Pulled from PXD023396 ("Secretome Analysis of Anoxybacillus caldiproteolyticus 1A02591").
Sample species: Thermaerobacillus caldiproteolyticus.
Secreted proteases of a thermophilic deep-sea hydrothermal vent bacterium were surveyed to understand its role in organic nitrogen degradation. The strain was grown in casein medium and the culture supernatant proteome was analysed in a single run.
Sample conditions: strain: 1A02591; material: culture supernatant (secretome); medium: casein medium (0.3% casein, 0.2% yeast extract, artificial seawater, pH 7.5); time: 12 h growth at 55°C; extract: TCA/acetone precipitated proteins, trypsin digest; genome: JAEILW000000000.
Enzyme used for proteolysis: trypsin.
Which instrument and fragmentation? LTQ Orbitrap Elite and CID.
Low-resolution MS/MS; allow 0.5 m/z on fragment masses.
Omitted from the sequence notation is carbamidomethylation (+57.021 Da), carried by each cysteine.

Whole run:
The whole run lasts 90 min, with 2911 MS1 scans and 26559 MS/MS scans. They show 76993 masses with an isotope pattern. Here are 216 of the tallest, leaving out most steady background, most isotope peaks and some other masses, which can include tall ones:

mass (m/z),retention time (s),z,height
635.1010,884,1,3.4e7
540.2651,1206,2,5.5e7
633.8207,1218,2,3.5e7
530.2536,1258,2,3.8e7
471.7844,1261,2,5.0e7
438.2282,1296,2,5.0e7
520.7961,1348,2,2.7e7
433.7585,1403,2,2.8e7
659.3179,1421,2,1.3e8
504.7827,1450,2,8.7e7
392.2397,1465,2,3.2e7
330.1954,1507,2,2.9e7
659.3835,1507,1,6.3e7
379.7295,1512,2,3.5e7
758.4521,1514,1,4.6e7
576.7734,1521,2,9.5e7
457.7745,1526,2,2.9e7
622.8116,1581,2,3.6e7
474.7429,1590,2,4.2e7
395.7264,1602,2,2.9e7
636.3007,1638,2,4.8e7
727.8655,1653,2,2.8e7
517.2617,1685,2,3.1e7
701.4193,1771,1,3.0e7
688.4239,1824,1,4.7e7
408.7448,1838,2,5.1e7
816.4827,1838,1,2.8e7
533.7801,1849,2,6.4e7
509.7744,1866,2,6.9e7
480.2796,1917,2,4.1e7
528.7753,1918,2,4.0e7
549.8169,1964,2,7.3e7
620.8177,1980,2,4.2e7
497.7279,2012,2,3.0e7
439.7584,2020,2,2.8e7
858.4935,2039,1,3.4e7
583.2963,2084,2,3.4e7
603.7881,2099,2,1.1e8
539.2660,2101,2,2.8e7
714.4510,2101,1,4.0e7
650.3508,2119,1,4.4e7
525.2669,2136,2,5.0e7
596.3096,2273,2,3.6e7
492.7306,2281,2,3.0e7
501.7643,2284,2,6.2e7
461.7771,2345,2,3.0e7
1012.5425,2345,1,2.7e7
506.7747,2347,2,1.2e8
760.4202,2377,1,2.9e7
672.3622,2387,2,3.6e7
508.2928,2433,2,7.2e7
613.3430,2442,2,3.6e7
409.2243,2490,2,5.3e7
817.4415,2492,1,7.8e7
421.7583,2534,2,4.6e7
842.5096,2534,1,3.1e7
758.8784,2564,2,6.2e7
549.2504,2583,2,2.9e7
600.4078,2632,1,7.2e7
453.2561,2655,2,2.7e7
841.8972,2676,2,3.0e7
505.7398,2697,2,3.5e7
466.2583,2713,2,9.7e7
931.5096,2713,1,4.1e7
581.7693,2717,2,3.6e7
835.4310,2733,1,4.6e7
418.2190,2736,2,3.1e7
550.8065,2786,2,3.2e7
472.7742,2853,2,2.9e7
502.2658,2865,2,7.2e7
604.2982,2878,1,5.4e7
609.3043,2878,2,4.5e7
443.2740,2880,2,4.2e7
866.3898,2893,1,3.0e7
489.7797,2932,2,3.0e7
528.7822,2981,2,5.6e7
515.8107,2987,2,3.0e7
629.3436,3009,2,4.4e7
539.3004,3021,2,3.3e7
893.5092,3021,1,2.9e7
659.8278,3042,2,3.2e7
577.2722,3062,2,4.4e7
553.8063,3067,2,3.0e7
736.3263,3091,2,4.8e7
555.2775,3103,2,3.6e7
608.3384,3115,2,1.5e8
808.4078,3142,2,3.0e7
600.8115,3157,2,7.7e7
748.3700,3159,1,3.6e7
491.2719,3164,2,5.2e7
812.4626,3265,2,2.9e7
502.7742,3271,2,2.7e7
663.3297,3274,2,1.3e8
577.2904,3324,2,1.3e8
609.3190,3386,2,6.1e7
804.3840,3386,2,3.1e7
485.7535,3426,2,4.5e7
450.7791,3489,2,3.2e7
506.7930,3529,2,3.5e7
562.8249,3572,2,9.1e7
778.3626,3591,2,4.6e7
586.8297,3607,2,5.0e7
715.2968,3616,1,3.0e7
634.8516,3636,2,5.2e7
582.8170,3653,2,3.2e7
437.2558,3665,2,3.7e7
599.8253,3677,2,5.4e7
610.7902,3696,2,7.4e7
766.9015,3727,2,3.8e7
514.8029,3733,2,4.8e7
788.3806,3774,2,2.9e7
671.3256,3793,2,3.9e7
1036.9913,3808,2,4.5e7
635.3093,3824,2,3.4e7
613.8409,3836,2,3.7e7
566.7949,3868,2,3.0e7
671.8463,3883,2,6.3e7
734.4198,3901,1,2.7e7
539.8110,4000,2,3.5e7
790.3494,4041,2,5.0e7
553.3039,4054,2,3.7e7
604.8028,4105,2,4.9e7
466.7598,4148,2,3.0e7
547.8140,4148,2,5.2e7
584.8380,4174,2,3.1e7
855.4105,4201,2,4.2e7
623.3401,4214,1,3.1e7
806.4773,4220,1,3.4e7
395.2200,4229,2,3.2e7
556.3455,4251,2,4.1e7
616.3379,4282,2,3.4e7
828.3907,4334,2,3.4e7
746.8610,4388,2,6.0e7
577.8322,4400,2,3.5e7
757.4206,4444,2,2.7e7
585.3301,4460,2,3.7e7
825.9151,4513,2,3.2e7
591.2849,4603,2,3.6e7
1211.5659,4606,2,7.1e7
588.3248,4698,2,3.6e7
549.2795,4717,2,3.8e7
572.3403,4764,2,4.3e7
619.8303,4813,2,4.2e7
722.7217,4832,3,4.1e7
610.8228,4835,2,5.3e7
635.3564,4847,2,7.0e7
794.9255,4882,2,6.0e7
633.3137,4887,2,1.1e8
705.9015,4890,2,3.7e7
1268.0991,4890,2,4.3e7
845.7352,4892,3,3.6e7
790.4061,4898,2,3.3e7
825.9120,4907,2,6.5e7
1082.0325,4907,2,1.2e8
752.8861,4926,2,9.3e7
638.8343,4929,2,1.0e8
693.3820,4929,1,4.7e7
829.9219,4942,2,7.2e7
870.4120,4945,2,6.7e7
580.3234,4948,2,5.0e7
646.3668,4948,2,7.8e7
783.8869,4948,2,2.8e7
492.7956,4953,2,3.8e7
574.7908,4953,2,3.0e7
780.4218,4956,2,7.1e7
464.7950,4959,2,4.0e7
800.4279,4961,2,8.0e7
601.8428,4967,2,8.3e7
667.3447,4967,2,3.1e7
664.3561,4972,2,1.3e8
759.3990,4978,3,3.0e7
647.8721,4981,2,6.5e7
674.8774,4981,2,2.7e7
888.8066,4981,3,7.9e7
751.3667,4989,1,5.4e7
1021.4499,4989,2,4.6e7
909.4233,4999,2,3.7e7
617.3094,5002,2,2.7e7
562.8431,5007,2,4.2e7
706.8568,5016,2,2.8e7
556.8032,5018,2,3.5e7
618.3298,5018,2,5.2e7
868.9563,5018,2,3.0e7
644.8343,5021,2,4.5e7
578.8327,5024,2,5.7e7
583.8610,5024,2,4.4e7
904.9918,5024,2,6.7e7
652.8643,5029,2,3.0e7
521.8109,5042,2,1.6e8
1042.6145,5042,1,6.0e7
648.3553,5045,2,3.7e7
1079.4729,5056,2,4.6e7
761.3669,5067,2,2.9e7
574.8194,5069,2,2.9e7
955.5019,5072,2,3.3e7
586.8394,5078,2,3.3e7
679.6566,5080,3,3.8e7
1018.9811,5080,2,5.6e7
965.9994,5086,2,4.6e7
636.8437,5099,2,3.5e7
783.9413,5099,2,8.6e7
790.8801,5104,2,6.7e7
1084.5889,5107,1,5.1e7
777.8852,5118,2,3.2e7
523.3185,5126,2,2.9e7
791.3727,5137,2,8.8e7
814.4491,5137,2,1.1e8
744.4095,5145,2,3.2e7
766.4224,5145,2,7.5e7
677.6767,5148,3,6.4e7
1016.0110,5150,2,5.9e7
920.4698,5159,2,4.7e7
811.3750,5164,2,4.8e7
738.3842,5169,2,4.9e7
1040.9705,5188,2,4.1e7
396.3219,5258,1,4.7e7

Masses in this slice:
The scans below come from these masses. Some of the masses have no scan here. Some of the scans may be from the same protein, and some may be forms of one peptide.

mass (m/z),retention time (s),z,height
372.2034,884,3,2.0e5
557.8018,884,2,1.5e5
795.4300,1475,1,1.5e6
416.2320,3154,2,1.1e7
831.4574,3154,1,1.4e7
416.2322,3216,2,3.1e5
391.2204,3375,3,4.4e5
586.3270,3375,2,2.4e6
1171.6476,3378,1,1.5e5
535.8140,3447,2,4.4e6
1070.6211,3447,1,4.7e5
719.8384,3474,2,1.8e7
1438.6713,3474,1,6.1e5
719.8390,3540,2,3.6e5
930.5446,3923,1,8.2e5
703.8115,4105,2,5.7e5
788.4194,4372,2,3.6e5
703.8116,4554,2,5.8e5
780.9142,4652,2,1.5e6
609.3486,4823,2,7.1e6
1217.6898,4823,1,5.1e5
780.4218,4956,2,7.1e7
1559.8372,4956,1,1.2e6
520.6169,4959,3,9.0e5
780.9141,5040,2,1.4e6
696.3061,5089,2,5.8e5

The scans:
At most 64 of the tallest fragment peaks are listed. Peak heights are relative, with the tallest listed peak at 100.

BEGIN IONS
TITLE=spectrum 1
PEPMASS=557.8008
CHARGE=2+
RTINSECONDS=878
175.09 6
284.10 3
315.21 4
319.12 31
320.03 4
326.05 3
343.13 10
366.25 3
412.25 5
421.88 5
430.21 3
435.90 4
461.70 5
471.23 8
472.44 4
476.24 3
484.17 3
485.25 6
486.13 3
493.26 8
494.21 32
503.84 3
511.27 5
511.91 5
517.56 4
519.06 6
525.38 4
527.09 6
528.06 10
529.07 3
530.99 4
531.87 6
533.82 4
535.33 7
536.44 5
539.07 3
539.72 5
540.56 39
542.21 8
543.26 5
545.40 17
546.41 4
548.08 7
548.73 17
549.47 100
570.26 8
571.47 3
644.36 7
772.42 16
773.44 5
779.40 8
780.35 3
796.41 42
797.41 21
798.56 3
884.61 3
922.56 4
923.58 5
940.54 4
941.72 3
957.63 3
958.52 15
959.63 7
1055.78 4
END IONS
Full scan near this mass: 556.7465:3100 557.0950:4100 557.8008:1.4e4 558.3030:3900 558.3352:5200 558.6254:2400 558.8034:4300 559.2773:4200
Peak annotations: 175.09: y1 +R, 319.12: y3 +GS, 545.40: y5 +PE, 644.36: y6 +V, 772.42: y7 +K, 958.52: y9 +GE, 343.13: b3 +RGE, 471.23: b4 +K, 570.26: b5 +V, 796.41: b7 +PE, 430.21: y4-H2O, 326.05: b3-NH3, 779.40: b7-NH3, 315.21: a3, 548.73: p-H2O++, 546.41: y5 isotope, 773.44: y7 isotope, 780.35: b7-NH3 isotope, 797.41: b7 isotope, 959.63: y9 isotope
Rank 1: RGEKVPEGSR
Reliability: 99%
Source protein: Voltage-dependent potassium channel beta subunit (HNR31_002910, A0A7W0BZZ3, Thermaerobacillus caldiproteolyticus)

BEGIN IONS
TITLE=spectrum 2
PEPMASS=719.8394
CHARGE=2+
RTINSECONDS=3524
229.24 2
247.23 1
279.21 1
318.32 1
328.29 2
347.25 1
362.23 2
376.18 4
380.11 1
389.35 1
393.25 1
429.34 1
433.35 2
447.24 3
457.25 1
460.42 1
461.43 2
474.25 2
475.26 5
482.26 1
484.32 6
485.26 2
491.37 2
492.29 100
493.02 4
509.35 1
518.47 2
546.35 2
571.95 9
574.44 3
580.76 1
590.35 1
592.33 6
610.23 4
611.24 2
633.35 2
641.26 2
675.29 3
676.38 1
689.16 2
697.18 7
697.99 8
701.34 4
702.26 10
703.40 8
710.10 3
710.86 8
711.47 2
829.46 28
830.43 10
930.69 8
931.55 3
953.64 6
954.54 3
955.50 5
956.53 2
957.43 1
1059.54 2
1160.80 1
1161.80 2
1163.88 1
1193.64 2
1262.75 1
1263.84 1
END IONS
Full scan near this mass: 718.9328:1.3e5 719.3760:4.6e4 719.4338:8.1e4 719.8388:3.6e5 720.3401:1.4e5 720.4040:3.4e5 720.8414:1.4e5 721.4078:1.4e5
Peak annotations: 518.47: y4, 633.35: y5 +D, 829.46: y7 +PV, 930.69: y8 +T, 1059.54: y9 +E, 610.23: b5, 571.95: y10-H2O++, 362.23: b3-H2O, 491.37: b4-H2O, 592.33: b5-H2O, 710.86: p-H2O++, 611.24: b5 isotope, 830.43: y7 isotope, 931.55: y8 isotope
Rank 1: YDTETPVDETLR
Reliability: 99%
Source protein: Voltage-dependent potassium channel beta subunit (HNR31_002910, A0A7W0BZZ3, Thermaerobacillus caldiproteolyticus)

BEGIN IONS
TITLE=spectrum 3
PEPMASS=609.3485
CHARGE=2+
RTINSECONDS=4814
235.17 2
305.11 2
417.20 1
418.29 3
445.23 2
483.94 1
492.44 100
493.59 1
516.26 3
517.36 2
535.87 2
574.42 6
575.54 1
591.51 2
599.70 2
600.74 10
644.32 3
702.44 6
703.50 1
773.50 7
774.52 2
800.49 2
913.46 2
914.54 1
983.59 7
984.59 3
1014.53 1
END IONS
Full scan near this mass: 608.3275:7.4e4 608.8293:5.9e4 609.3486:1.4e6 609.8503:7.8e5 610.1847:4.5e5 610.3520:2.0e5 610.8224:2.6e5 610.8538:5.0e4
Peak annotations: 305.11: y3 +TGK, 418.29: y4 +L, 574.42: y6 +GV, 702.44: y7 +Q, 773.50: y8 +A, 983.59: y10 +PL, 492.44: y10++, 535.87: y11++ +S, 445.23: b4, 516.26: b5 +A, 644.32: b6 +Q, 800.49: b8 +GV, 1014.53: b10 +LT, 575.54: y6 isotope, 703.50: y7 isotope, 774.52: y8 isotope, 984.59: y10 isotope
Rank 1: FSPLAQGVLTGK
Reliability: 99%
Source protein: Voltage-dependent potassium channel beta subunit (HNR31_002910, A0A7W0BZZ3, Thermaerobacillus caldiproteolyticus)

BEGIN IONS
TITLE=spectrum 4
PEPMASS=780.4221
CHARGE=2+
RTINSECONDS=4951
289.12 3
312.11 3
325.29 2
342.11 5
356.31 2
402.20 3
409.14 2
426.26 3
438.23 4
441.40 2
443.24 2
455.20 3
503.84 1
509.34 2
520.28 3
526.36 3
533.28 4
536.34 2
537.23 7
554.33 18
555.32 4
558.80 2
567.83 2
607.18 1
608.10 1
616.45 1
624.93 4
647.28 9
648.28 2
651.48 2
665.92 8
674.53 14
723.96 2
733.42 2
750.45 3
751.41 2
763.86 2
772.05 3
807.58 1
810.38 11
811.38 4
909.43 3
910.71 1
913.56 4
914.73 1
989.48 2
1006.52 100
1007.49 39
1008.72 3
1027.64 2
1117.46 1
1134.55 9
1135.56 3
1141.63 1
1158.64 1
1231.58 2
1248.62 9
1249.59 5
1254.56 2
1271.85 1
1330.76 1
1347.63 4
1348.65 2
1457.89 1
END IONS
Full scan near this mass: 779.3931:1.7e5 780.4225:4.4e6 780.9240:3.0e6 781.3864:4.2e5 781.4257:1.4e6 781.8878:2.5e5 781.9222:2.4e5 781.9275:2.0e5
Peak annotations: 289.12: y2 +NR, 402.20: y3 +L, 533.28: y4 +M, 647.28: y5 +N, 810.38: y6 +Y, 909.43: y7 +V, 455.20: y7++, 1006.52: y8 +P, 1134.55: y9 +Q, 1248.62: y10 +N, 624.93: y10++, 1347.63: y11 +V, 674.53: y11++, 723.96: y12++ +V, 312.11: b3 +IVV, 426.26: b4 +N, 554.33: b5 +Q, 750.45: b7 +PV, 913.56: b8 +Y, 989.48: y8-NH3, 536.34: b5-H2O, 537.23: b5-NH3, 733.42: b7-NH3, 526.36: a5, 555.32: b5 isotope, 648.28: y5 isotope, 751.41: b7 isotope, 811.38: y6 isotope, 914.73: b8 isotope, 1007.49: y8 isotope, 1135.56: y9 isotope, 1249.59: y10 isotope, 1348.65: y11 isotope
Rank 1: IVVNQPVYNMLNR
Reliability: 99%
Source protein: Voltage-dependent potassium channel beta subunit (HNR31_002910, A0A7W0BZZ3, Thermaerobacillus caldiproteolyticus)

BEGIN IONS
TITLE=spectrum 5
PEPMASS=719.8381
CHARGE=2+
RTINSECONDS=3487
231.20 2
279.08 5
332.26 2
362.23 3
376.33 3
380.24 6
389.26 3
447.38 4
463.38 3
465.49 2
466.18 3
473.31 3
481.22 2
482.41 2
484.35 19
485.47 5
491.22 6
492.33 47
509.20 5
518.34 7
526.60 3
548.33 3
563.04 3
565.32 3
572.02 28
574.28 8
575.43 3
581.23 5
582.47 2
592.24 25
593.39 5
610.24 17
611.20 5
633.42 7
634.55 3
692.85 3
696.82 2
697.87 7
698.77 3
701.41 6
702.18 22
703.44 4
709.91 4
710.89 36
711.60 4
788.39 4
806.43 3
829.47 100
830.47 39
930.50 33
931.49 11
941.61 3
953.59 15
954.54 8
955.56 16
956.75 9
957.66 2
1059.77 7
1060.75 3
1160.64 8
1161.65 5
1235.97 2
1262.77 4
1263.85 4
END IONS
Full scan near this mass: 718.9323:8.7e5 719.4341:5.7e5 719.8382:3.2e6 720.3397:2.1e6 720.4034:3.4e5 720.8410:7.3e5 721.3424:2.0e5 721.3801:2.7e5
Same precursor as scan 2. Shared peaks include that scan's b5, y4, y5, y7 and y8.
Peak annotations: 389.26: y3 +TLR, 518.34: y4 +E, 633.42: y5 +D, 829.47: y7 +PV, 930.50: y8 +T, 1160.64: y10 +TE, 279.08: b2 +YD, 380.24: b3 +T, 509.20: b4 +E, 610.24: b5 +T, 806.43: b7 +PV, 572.02: y10-H2O++, 362.23: b3-H2O, 491.22: b4-H2O, 592.24: b5-H2O, 788.39: b7-H2O, 481.22: a4, 710.89: p-H2O++, 593.39: b5-H2O isotope, 611.20: b5 isotope, 634.55: y5 isotope, 830.47: y7 isotope, 931.49: y8 isotope, 1161.65: y10 isotope
Rank 1: YDTETPVDETLR
Reliability: 99%
Source protein: Voltage-dependent potassium channel beta subunit (HNR31_002910, A0A7W0BZZ3, Thermaerobacillus caldiproteolyticus)

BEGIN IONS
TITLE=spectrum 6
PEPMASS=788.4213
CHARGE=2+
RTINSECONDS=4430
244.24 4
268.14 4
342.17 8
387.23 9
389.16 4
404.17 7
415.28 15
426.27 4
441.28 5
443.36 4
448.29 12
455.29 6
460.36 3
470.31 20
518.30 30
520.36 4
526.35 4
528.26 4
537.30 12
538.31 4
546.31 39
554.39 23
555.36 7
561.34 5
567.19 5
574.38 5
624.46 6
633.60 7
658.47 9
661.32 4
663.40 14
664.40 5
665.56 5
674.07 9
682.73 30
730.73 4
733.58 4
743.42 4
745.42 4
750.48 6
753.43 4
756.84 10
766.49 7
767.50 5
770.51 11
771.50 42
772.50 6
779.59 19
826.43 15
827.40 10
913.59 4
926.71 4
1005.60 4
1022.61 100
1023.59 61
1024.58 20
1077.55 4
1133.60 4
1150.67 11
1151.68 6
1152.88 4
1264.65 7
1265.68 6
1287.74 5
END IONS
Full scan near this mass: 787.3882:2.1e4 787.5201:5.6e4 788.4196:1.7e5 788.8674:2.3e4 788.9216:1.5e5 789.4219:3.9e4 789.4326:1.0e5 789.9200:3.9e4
Relative to scan 4, the neutral mass is about 16.00 Da heavier. Shared peaks include scan 4's b4, b5, b7 and b8. Shifted by that mass: scan 4's y5 to 663.40, y6 to 826.43, y8 to 1022.61, y9 to 1150.67, y10 to 1264.65.
Peak annotations: 663.40: y5, 826.43: y6 +Y, 1022.61: y8 +PV, 1150.67: y9 +Q, 1264.65: y10 +N, 682.73: y11++ +V, 426.27: b4, 554.39: b5 +Q, 750.48: b7 +PV, 913.59: b8 +Y, 1287.74: b11 +NM[Oxidation]L, 1005.60: y8-NH3, 1133.60: y9-NH3, 537.30: b5-NH3, 733.58: b7-NH3, 526.35: a5, 779.59: p-H2O++, 538.31: b5-NH3 isotope, 555.36: b5 isotope, 664.40: y5 isotope, 827.40: y6 isotope, 1023.59: y8 isotope, 1151.68: y9 isotope, 1265.68: y10 isotope
Rank 1: IVVNQPVYNM[Oxidation]LNR
Reliability: 99%
Source protein: Voltage-dependent potassium channel beta subunit (HNR31_002910, A0A7W0BZZ3, Thermaerobacillus caldiproteolyticus)

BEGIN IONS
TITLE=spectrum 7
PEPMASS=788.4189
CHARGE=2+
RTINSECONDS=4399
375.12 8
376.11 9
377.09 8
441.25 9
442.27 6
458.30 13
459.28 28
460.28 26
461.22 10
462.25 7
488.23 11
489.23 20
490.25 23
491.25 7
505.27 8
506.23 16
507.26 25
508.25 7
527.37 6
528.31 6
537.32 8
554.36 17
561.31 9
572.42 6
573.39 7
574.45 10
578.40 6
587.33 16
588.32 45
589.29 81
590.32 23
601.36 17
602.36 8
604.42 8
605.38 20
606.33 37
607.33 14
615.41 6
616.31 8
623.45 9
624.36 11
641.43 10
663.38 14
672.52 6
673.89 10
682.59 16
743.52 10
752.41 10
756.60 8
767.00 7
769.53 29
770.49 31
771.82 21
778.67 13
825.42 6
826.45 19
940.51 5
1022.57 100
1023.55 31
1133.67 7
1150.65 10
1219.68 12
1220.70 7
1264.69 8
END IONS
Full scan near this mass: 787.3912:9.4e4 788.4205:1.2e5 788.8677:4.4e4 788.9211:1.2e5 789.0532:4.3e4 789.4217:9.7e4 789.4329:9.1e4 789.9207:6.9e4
Same precursor as scan 6. The peaks in common include that scan's b5, y5, y6, y8, y9, y10 and y11++.
Peak annotations: 663.38: y5, 826.45: y6 +Y, 1022.57: y8 +PV, 1150.65: y9 +Q, 1264.69: y10 +N, 682.59: y11++ +V, 554.36: b5, 1133.67: y9-NH3, 537.32: b5-NH3, 1023.55: y8 isotope
Rank 1: IVVNQPVYNM[Oxidation]LNR
Reliability: 99%
Source protein: Voltage-dependent potassium channel beta subunit (HNR31_002910, A0A7W0BZZ3, Thermaerobacillus caldiproteolyticus)

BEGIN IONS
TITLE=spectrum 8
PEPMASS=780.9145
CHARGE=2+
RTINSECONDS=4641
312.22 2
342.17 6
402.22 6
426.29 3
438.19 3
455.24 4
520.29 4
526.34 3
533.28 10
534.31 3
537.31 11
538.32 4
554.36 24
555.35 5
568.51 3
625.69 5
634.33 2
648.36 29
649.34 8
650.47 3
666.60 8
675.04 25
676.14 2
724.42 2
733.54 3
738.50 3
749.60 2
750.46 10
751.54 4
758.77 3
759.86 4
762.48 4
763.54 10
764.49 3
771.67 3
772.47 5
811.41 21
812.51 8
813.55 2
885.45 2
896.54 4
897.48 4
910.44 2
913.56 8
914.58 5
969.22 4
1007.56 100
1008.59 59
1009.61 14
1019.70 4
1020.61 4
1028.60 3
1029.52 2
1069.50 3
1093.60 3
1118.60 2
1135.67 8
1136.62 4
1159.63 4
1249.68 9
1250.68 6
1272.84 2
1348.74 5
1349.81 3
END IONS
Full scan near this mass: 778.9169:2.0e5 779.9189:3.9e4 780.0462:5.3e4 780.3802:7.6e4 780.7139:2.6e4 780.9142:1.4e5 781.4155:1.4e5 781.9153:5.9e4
Relative to scan 4, the neutral mass is about 0.98 Da heavier. Recurring here: scan 4's b3, b4, b5, b7, b8, y3, y4 and y12++.
Peak annotations: 402.22: y3 +LNR, 533.28: y4 +M, 648.36: y5 +N[Deamidated], 811.41: y6 +Y, 910.44: y7 +V, 1007.56: y8 +P, 1135.67: y9 +Q, 568.51: y9++, 1249.68: y10 +N, 1348.74: y11 +V, 675.04: y11++, 724.42: y12++ +V, 312.22: b3 +IVV, 426.29: b4 +N, 554.36: b5 +Q, 750.46: b7 +PV, 913.56: b8 +Y, 1028.60: b9 +N[Deamidated], 1159.63: b10 +M, 1272.84: b11 +L, 1118.60: y9-NH3, 537.31: b5-NH3, 634.33: b6-NH3, 733.54: b7-NH3, 896.54: b8-NH3, 526.34: a5, 534.31: y4 isotope, 538.32: b5-NH3 isotope, 555.35: b5 isotope, 649.34: y5 isotope, 751.54: b7 isotope, 812.51: y6 isotope, 914.58: b8 isotope, 1008.59: y8 isotope, 1029.52: b9 isotope, 1136.62: y9 isotope, 1250.68: y10 isotope, 1349.81: y11 isotope
Rank 1: IVVNQPVYN[Deamidated]MLNR
Reliability: 98%
Source protein: Voltage-dependent potassium channel beta subunit (HNR31_002910, A0A7W0BZZ3, Thermaerobacillus caldiproteolyticus)

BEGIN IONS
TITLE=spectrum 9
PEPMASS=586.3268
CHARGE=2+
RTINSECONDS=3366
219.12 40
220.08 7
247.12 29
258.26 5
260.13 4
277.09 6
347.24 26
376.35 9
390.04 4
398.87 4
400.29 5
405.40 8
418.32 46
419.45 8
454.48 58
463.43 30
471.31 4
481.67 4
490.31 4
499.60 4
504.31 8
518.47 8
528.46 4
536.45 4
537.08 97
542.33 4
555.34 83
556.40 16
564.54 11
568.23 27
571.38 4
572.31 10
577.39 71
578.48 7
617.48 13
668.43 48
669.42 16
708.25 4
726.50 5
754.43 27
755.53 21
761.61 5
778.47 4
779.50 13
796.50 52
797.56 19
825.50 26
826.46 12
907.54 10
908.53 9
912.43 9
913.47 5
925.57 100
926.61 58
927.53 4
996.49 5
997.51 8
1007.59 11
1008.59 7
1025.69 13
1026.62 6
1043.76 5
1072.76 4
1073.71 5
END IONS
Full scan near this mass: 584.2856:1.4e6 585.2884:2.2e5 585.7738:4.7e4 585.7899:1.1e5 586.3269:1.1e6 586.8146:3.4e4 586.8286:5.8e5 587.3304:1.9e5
Peak annotations: 260.13: y2 +LK, 347.24: y3 +S, 418.32: y4 +A, 555.34: y5 +H, 668.43: y6 +L, 796.50: y7 +Q, 398.87: y7++, 925.57: y8 +E, 463.43: y8++, 1072.76: y9 +F, 537.08: y9++, 247.12: b2 +VF, 376.35: b3 +E, 504.31: b4 +Q, 617.48: b5 +L, 754.43: b6 +H, 825.50: b7 +A, 912.43: b8 +S, 1025.69: b9 +L, 400.29: y4-H2O, 778.47: y7-H2O, 779.50: y7-NH3, 907.54: y8-H2O, 454.48: y8-H2O++, 1007.59: b9-H2O, 219.12: a2, 726.50: a6, 577.39: p-H2O++, 419.45: y4 isotope, 556.40: y5 isotope, 669.42: y6 isotope, 797.56: y7 isotope, 826.46: b7 isotope, 913.47: b8 isotope, 926.61: y8 isotope, 1026.62: b9 isotope
Rank 1: VFEQLHASLK
Reliability: 99%
Source protein: Voltage-dependent potassium channel beta subunit (HNR31_002910, A0A7W0BZZ3, Thermaerobacillus caldiproteolyticus)

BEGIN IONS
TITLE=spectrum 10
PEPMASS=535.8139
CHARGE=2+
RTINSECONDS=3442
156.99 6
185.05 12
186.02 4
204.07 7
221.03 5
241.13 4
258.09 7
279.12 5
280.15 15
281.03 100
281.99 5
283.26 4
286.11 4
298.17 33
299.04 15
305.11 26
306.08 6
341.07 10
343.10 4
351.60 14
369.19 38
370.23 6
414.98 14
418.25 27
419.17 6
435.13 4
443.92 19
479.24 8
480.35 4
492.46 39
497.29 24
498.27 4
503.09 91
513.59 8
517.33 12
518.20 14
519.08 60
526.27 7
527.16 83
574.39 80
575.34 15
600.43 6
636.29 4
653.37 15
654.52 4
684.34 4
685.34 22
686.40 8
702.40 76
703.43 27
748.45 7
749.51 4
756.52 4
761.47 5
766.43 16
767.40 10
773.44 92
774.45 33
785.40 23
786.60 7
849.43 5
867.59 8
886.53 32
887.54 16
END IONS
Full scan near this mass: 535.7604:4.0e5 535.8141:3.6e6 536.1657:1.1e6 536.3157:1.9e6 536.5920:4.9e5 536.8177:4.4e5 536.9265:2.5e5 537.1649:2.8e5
Compared with scan 3, the neutral mass is about 147.07 Da lighter. Shared peaks include scan 3's y3, y4, y6, y7, y8 and y10++. Moved by the same mass: that scan's b4 to 298.17 (b3 here), b5 to 369.19 (b4 here), b6 to 497.29 (b5 here), b8 to 653.37 (b7 here), b10 to 867.59 (b9 here).
Peak annotations: 204.07: y2 +GK, 305.11: y3 +T, 418.25: y4 +L, 517.33: y5 +V, 574.39: y6 +G, 702.40: y7 +Q, 773.44: y8 +A, 886.53: y9 +L, 443.92: y9++, 492.46: y10++ +P, 185.05: b2 +SP, 298.17: b3 +L, 369.19: b4 +A, 497.29: b5 +Q, 653.37: b7 +GV, 766.43: b8 +L, 867.59: b9 +T, 684.34: y7-H2O, 685.34: y7-NH3, 280.15: b3-H2O, 479.24: b5-H2O, 636.29: b7-NH3, 748.45: b8-H2O, 849.43: b9-H2O, 156.99: a2, 526.27: a6, 527.16: p-H2O++, 370.23: b4 isotope, 419.17: y4 isotope, 498.27: b5 isotope, 575.34: y6 isotope, 654.52: b7 isotope, 686.40: y7-NH3 isotope, 703.43: y7 isotope, 767.40: b8 isotope, 774.45: y8 isotope, 887.54: y9 isotope
Rank 1: SPLAQGVLTGK
Reliability: 99%
Source protein: Voltage-dependent potassium channel beta subunit (HNR31_002910, A0A7W0BZZ3, Thermaerobacillus caldiproteolyticus)

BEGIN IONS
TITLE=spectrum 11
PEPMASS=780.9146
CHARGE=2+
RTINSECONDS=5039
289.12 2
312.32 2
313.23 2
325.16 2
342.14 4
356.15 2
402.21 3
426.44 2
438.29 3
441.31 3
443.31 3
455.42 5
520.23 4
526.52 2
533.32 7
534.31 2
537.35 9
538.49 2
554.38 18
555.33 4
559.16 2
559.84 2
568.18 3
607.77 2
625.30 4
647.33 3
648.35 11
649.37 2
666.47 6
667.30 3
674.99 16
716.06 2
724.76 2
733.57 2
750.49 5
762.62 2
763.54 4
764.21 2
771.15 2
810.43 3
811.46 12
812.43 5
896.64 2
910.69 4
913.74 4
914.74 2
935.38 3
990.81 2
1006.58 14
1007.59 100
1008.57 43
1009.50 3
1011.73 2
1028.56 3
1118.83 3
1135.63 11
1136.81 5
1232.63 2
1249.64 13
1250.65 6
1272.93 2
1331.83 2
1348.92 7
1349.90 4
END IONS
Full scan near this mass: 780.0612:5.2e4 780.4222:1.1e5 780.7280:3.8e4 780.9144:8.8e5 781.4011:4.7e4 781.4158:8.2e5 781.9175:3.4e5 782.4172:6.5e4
The same precursor as scan 8, but 7 min later. The peaks in common include scan 8's y3, y4, y5, y6, y8, y9, y10 and y11++.
Peak annotations: 289.12: y2 +NR, 402.21: y3 +L, 533.32: y4 +M, 648.35: y5 +N[Deamidated], 811.46: y6 +Y, 1007.59: y8 +PV, 1135.63: y9 +Q, 1249.64: y10 +N, 674.99: y11++ +V, 312.32: b3 +IVV, 426.44: b4 +N, 554.38: b5 +Q, 750.49: b7 +PV, 1028.56: b9 +YN[Deamidated], 537.35: b5-NH3, 526.52: a5, 534.31: y4 isotope, 538.49: b5-NH3 isotope, 555.33: b5 isotope, 649.37: y5 isotope, 812.43: y6 isotope, 1008.57: y8 isotope, 1136.81: y9 isotope, 1250.65: y10 isotope
Rank 1: IVVNQPVYN[Deamidated]MLNR
Reliability: 98%
Source protein: Voltage-dependent potassium channel beta subunit (HNR31_002910, A0A7W0BZZ3, Thermaerobacillus caldiproteolyticus)

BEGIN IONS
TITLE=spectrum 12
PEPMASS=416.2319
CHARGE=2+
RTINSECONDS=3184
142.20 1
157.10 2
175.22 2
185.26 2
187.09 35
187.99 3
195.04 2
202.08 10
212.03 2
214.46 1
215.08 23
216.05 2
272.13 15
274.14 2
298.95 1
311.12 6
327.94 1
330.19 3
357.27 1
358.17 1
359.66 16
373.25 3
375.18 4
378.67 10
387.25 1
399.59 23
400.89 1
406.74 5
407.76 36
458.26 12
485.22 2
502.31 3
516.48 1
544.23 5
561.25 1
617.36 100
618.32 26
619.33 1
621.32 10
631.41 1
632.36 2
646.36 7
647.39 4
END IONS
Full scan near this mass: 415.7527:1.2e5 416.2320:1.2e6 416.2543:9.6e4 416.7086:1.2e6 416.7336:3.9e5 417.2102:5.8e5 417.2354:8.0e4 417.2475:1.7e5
Peak annotations: 502.31: y4, 617.36: y5 +D, 215.08: b2 +TI, 330.19: b3 +D, 187.09: a2, 618.32: y5 isotope
Rank 1: TIDDLVR
Reliability: 98%
Source protein: Voltage-dependent potassium channel beta subunit (HNR31_002910, A0A7W0BZZ3, Thermaerobacillus caldiproteolyticus)

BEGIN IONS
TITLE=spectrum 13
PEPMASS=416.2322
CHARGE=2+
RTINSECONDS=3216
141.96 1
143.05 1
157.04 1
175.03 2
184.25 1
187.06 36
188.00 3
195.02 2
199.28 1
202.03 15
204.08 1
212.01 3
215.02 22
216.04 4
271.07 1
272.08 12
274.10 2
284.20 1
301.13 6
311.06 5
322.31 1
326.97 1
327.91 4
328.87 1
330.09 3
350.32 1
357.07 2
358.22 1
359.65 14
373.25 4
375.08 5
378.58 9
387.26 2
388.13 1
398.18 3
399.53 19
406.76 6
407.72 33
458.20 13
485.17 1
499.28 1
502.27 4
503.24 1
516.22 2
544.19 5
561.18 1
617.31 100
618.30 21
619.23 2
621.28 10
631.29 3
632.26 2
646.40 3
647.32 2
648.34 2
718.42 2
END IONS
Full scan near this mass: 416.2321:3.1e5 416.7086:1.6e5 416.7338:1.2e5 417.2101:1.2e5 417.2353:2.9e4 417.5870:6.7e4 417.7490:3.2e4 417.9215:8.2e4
The same precursor as scan 12. Recurring here: scan 12's b2, b3, y4 and y5.
Peak annotations: 175.03: y1 +R, 502.27: y4 +DLV, 617.31: y5 +D, 215.02: b2 +TI, 330.09: b3 +D, 187.06: a2, 503.24: y4 isotope, 618.30: y5 isotope
Rank 1: TIDDLVR
Reliability: 95%
Source protein: Voltage-dependent potassium channel beta subunit (HNR31_002910, A0A7W0BZZ3, Thermaerobacillus caldiproteolyticus)

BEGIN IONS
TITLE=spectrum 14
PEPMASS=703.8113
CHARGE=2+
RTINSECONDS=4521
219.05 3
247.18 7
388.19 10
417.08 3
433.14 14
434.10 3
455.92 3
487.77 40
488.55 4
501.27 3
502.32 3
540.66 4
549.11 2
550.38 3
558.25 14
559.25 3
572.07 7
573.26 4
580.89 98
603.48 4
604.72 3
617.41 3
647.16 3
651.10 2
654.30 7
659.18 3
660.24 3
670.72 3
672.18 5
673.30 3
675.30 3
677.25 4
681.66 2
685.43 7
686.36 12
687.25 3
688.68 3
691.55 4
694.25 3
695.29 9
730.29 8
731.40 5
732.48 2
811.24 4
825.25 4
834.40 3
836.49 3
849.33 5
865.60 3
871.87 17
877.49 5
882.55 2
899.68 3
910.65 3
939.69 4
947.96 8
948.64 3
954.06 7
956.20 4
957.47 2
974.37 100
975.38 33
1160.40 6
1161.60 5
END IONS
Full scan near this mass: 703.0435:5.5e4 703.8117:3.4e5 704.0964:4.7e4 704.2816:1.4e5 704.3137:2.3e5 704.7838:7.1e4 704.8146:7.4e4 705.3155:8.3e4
Peak annotations: 501.27: y4, 558.25: y5 +G, 730.29: y7 +GD, 974.37: y9 +PM[Oxidation], 487.77: y9++, 1160.40: y10 +W, 580.89: y10++, 247.18: b2 +VF, 433.14: b3 +W, 677.25: b5 +PM[Oxidation], 849.33: b7 +GD, 659.18: b5-H2O, 219.05: a2, 434.10: b3 isotope, 559.25: y5 isotope, 975.38: y9 isotope
Rank 1: VFWPM[Oxidation]GDGPNDR
Reliability: 99%
Source protein: Voltage-dependent potassium channel beta subunit (HNR31_002910, A0A7W0BZZ3, Thermaerobacillus caldiproteolyticus)

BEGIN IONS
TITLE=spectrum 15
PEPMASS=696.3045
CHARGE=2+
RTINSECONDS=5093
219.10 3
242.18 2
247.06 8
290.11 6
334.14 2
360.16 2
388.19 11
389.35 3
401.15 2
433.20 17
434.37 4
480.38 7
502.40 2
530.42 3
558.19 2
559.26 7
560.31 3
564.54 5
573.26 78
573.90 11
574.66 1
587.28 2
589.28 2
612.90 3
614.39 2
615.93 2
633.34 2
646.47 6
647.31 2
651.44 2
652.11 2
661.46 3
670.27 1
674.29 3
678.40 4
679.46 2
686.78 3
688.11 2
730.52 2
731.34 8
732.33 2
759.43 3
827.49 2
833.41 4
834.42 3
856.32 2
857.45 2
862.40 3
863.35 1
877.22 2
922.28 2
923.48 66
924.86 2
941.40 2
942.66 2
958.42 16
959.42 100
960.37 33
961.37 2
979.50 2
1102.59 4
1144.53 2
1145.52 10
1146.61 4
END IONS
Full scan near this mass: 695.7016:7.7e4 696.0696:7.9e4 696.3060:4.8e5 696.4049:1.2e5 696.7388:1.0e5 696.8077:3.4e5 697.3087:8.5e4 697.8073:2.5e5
Compared with scan 14, this peptide measures about 15.01 Da lighter. Recurring here: scan 14's b2 and b3. Shifted by that mass, divided by the ion's charge: scan 14's y9 to 959.42, y9++ to 480.38, y10 to 1145.52, y10++ to 573.26.
Peak annotations: 290.11: y2 +DR, 559.26: y5 +GPN[Deamidated], 674.29: y6 +D, 731.34: y7 +G, 959.42: y9 +PM, 480.38: y9++, 1145.52: y10 +W, 573.26: y10++, 247.06: b2 +VF, 433.20: b3 +W, 530.42: b4 +P, 661.46: b5 +M, 833.41: b7 +GD, 1102.59: b10 +GPN[Deamidated], 388.19: y3-NH3, 941.40: y9-H2O, 219.10: a2, 633.34: a5, 389.35: y3-NH3 isotope, 434.37: b3 isotope, 560.31: y5 isotope, 732.33: y7 isotope, 834.42: b7 isotope, 960.37: y9 isotope, 1146.61: y10 isotope
Rank 1: VFWPMGDGPN[Deamidated]DR
Reliability: 98%
Source protein: Voltage-dependent potassium channel beta subunit (HNR31_002910, A0A7W0BZZ3, Thermaerobacillus caldiproteolyticus)

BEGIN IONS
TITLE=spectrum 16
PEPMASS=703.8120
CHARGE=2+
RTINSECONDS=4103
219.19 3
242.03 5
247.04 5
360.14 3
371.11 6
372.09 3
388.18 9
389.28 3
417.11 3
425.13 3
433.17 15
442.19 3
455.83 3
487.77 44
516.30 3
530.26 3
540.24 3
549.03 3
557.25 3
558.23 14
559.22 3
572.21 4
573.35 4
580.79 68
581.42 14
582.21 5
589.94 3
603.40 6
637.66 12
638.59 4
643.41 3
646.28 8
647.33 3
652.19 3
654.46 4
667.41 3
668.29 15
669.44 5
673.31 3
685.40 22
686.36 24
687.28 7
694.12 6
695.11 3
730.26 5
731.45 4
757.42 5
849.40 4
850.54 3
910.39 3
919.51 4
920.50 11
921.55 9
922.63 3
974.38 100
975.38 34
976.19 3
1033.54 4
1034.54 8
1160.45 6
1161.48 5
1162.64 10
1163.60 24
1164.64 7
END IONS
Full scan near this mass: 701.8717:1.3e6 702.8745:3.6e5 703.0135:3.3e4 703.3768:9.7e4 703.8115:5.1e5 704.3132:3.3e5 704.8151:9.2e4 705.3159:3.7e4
The same precursor as scan 14, but 7 min earlier. Shared peaks include scan 14's b3, b7, y5, y7, y9, y9++, y10 and y10++.
Peak annotations: 558.23: y5, 673.31: y6 +D, 730.26: y7 +G, 974.38: y9 +PM[Oxidation], 487.77: y9++, 1160.45: y10 +W, 580.79: y10++, 247.04: b2 +VF, 433.17: b3 +W, 530.26: b4 +P, 849.40: b7 +M[Oxidation]GD, 540.24: y5-H2O, 219.19: a2, 559.22: y5 isotope, 975.38: y9 isotope, 1161.48: y10 isotope
Rank 1: VFWPM[Oxidation]GDGPNDR
Reliability: 99%
Source protein: Voltage-dependent potassium channel beta subunit (HNR31_002910, A0A7W0BZZ3, Thermaerobacillus caldiproteolyticus)

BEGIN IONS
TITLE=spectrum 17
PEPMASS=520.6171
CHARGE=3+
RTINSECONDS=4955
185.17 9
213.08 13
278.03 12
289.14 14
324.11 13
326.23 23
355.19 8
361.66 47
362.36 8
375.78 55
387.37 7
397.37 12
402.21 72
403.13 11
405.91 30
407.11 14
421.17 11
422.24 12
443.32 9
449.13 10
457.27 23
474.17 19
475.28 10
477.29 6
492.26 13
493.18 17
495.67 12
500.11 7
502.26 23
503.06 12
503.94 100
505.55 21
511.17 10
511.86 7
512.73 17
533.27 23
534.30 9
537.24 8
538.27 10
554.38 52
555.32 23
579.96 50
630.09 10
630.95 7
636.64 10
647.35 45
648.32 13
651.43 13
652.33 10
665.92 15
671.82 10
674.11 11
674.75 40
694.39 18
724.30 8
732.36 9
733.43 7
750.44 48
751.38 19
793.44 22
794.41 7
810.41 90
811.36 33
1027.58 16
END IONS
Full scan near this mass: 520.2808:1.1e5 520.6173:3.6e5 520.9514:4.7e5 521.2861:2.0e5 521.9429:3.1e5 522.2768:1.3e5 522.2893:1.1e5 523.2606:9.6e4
Same neutral mass as scan 4, in a different charge state and at about the same time. The peaks in common include scan 4's b5, b7, y2, y3, y4, y5, y6 and y11++.
Peak annotations: 289.14: y2 +NR, 402.21: y3 +L, 533.27: y4 +M, 647.35: y5 +N, 810.41: y6 +Y, 405.91: y6++, 503.94: y8++ +PV, 674.75: y11++ +VNQ, 213.08: b2 +IV, 554.38: b5 +VNQ, 651.43: b6 +P, 326.23: b6++, 750.44: b7 +V, 375.78: b7++, 457.27: b8++ +Y, 1027.58: b9 +N, 579.96: b10++ +M, 636.64: b11++ +L, 537.24: b5-NH3, 185.17: a2, 403.13: y3 isotope, 534.30: y4 isotope, 555.32: b5 isotope, 648.32: y5 isotope, 751.38: b7 isotope, 811.36: y6 isotope
Rank 1: IVVNQPVYNMLNR
Reliability: 99%
Source protein: Voltage-dependent potassium channel beta subunit (HNR31_002910, A0A7W0BZZ3, Thermaerobacillus caldiproteolyticus)

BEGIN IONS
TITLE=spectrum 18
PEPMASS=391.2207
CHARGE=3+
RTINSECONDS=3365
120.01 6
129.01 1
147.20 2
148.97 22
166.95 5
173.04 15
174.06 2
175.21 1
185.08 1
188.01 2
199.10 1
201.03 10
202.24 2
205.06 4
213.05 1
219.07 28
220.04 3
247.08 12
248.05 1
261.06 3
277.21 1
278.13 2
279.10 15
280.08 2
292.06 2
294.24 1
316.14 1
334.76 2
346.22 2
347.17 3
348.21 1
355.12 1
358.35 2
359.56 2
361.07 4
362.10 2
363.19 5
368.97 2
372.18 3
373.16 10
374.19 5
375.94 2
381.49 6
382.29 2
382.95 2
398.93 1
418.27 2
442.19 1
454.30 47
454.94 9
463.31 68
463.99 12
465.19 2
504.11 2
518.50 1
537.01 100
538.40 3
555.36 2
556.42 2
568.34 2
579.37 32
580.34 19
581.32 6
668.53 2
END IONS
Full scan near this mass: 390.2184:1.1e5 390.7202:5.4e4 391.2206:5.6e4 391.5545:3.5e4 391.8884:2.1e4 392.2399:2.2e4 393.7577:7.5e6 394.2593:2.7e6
Same neutral mass as scan 9, at another charge and at about the same time. Recurring here: scan 9's b2, y3, y5, y8++ and y9++.
Peak annotations: 347.17: y3 +SLK, 555.36: y5 +HA, 278.13: y5++, 463.31: y8++ +EQL, 537.01: y9++ +F, 247.08: b2 +VF, 454.30: y8-H2O++, 219.07: a2, 120.01: imm. F
Rank 1: VFEQLHASLK
Reliability: 99%
Source protein: Voltage-dependent potassium channel beta subunit (HNR31_002910, A0A7W0BZZ3, Thermaerobacillus caldiproteolyticus)

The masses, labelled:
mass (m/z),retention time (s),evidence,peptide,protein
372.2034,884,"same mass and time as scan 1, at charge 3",RGEKVPEGSR,Voltage-dependent potassium channel beta subunit (A0A7W0BZZ3)
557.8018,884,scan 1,RGEKVPEGSR,Voltage-dependent potassium channel beta subunit (A0A7W0BZZ3)
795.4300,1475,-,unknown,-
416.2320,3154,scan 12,TIDDLVR,Voltage-dependent potassium channel beta subunit (A0A7W0BZZ3)
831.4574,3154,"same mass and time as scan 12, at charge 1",TIDDLVR,Voltage-dependent potassium channel beta subunit (A0A7W0BZZ3)
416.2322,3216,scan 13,TIDDLVR,Voltage-dependent potassium channel beta subunit (A0A7W0BZZ3)
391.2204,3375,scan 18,VFEQLHASLK,Voltage-dependent potassium channel beta subunit (A0A7W0BZZ3)
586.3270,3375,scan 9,VFEQLHASLK,Voltage-dependent potassium channel beta subunit (A0A7W0BZZ3)
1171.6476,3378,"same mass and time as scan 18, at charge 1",VFEQLHASLK,Voltage-dependent potassium channel beta subunit (A0A7W0BZZ3)
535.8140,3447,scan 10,SPLAQGVLTGK,Voltage-dependent potassium channel beta subunit (A0A7W0BZZ3)
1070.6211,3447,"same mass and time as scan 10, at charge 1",SPLAQGVLTGK,Voltage-dependent potassium channel beta subunit (A0A7W0BZZ3)
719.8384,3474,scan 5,YDTETPVDETLR,Voltage-dependent potassium channel beta subunit (A0A7W0BZZ3)
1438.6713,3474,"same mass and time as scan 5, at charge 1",YDTETPVDETLR,Voltage-dependent potassium channel beta subunit (A0A7W0BZZ3)
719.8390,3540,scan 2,YDTETPVDETLR,Voltage-dependent potassium channel beta subunit (A0A7W0BZZ3)
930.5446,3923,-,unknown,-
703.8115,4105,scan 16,VFWPM[Oxidation]GDGPNDR,Voltage-dependent potassium channel beta subunit (A0A7W0BZZ3)
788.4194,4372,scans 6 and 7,IVVNQPVYNM[Oxidation]LNR,Voltage-dependent potassium channel beta subunit (A0A7W0BZZ3)
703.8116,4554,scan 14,VFWPM[Oxidation]GDGPNDR,Voltage-dependent potassium channel beta subunit (A0A7W0BZZ3)
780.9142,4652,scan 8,IVVNQPVYN[Deamidated]MLNR,Voltage-dependent potassium channel beta subunit (A0A7W0BZZ3)
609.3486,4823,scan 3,FSPLAQGVLTGK,Voltage-dependent potassium channel beta subunit (A0A7W0BZZ3)
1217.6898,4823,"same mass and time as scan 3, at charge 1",FSPLAQGVLTGK,Voltage-dependent potassium channel beta subunit (A0A7W0BZZ3)
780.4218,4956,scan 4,IVVNQPVYNMLNR,Voltage-dependent potassium channel beta subunit (A0A7W0BZZ3)
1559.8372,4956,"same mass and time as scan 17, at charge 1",IVVNQPVYNMLNR,Voltage-dependent potassium channel beta subunit (A0A7W0BZZ3)
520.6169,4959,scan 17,IVVNQPVYNMLNR,Voltage-dependent potassium channel beta subunit (A0A7W0BZZ3)
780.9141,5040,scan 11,IVVNQPVYN[Deamidated]MLNR,Voltage-dependent potassium channel beta subunit (A0A7W0BZZ3)
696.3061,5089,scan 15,VFWPMGDGPN[Deamidated]DR,Voltage-dependent potassium channel beta subunit (A0A7W0BZZ3)

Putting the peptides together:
- Scans 1, 2, 3, 4, 5, 6, 7, 8, 9, 10, 11, 12, 13, 14, 15, 16, 17 and 18: 8 peptides of Voltage-dependent potassium channel beta subunit (HNR31_002910, A0A7W0BZZ3, Thermaerobacillus caldiproteolyticus). These scans cover residues 81-92, 99-108, 123-141, 173-185, 205-216 and 219-228 of its 315 residues.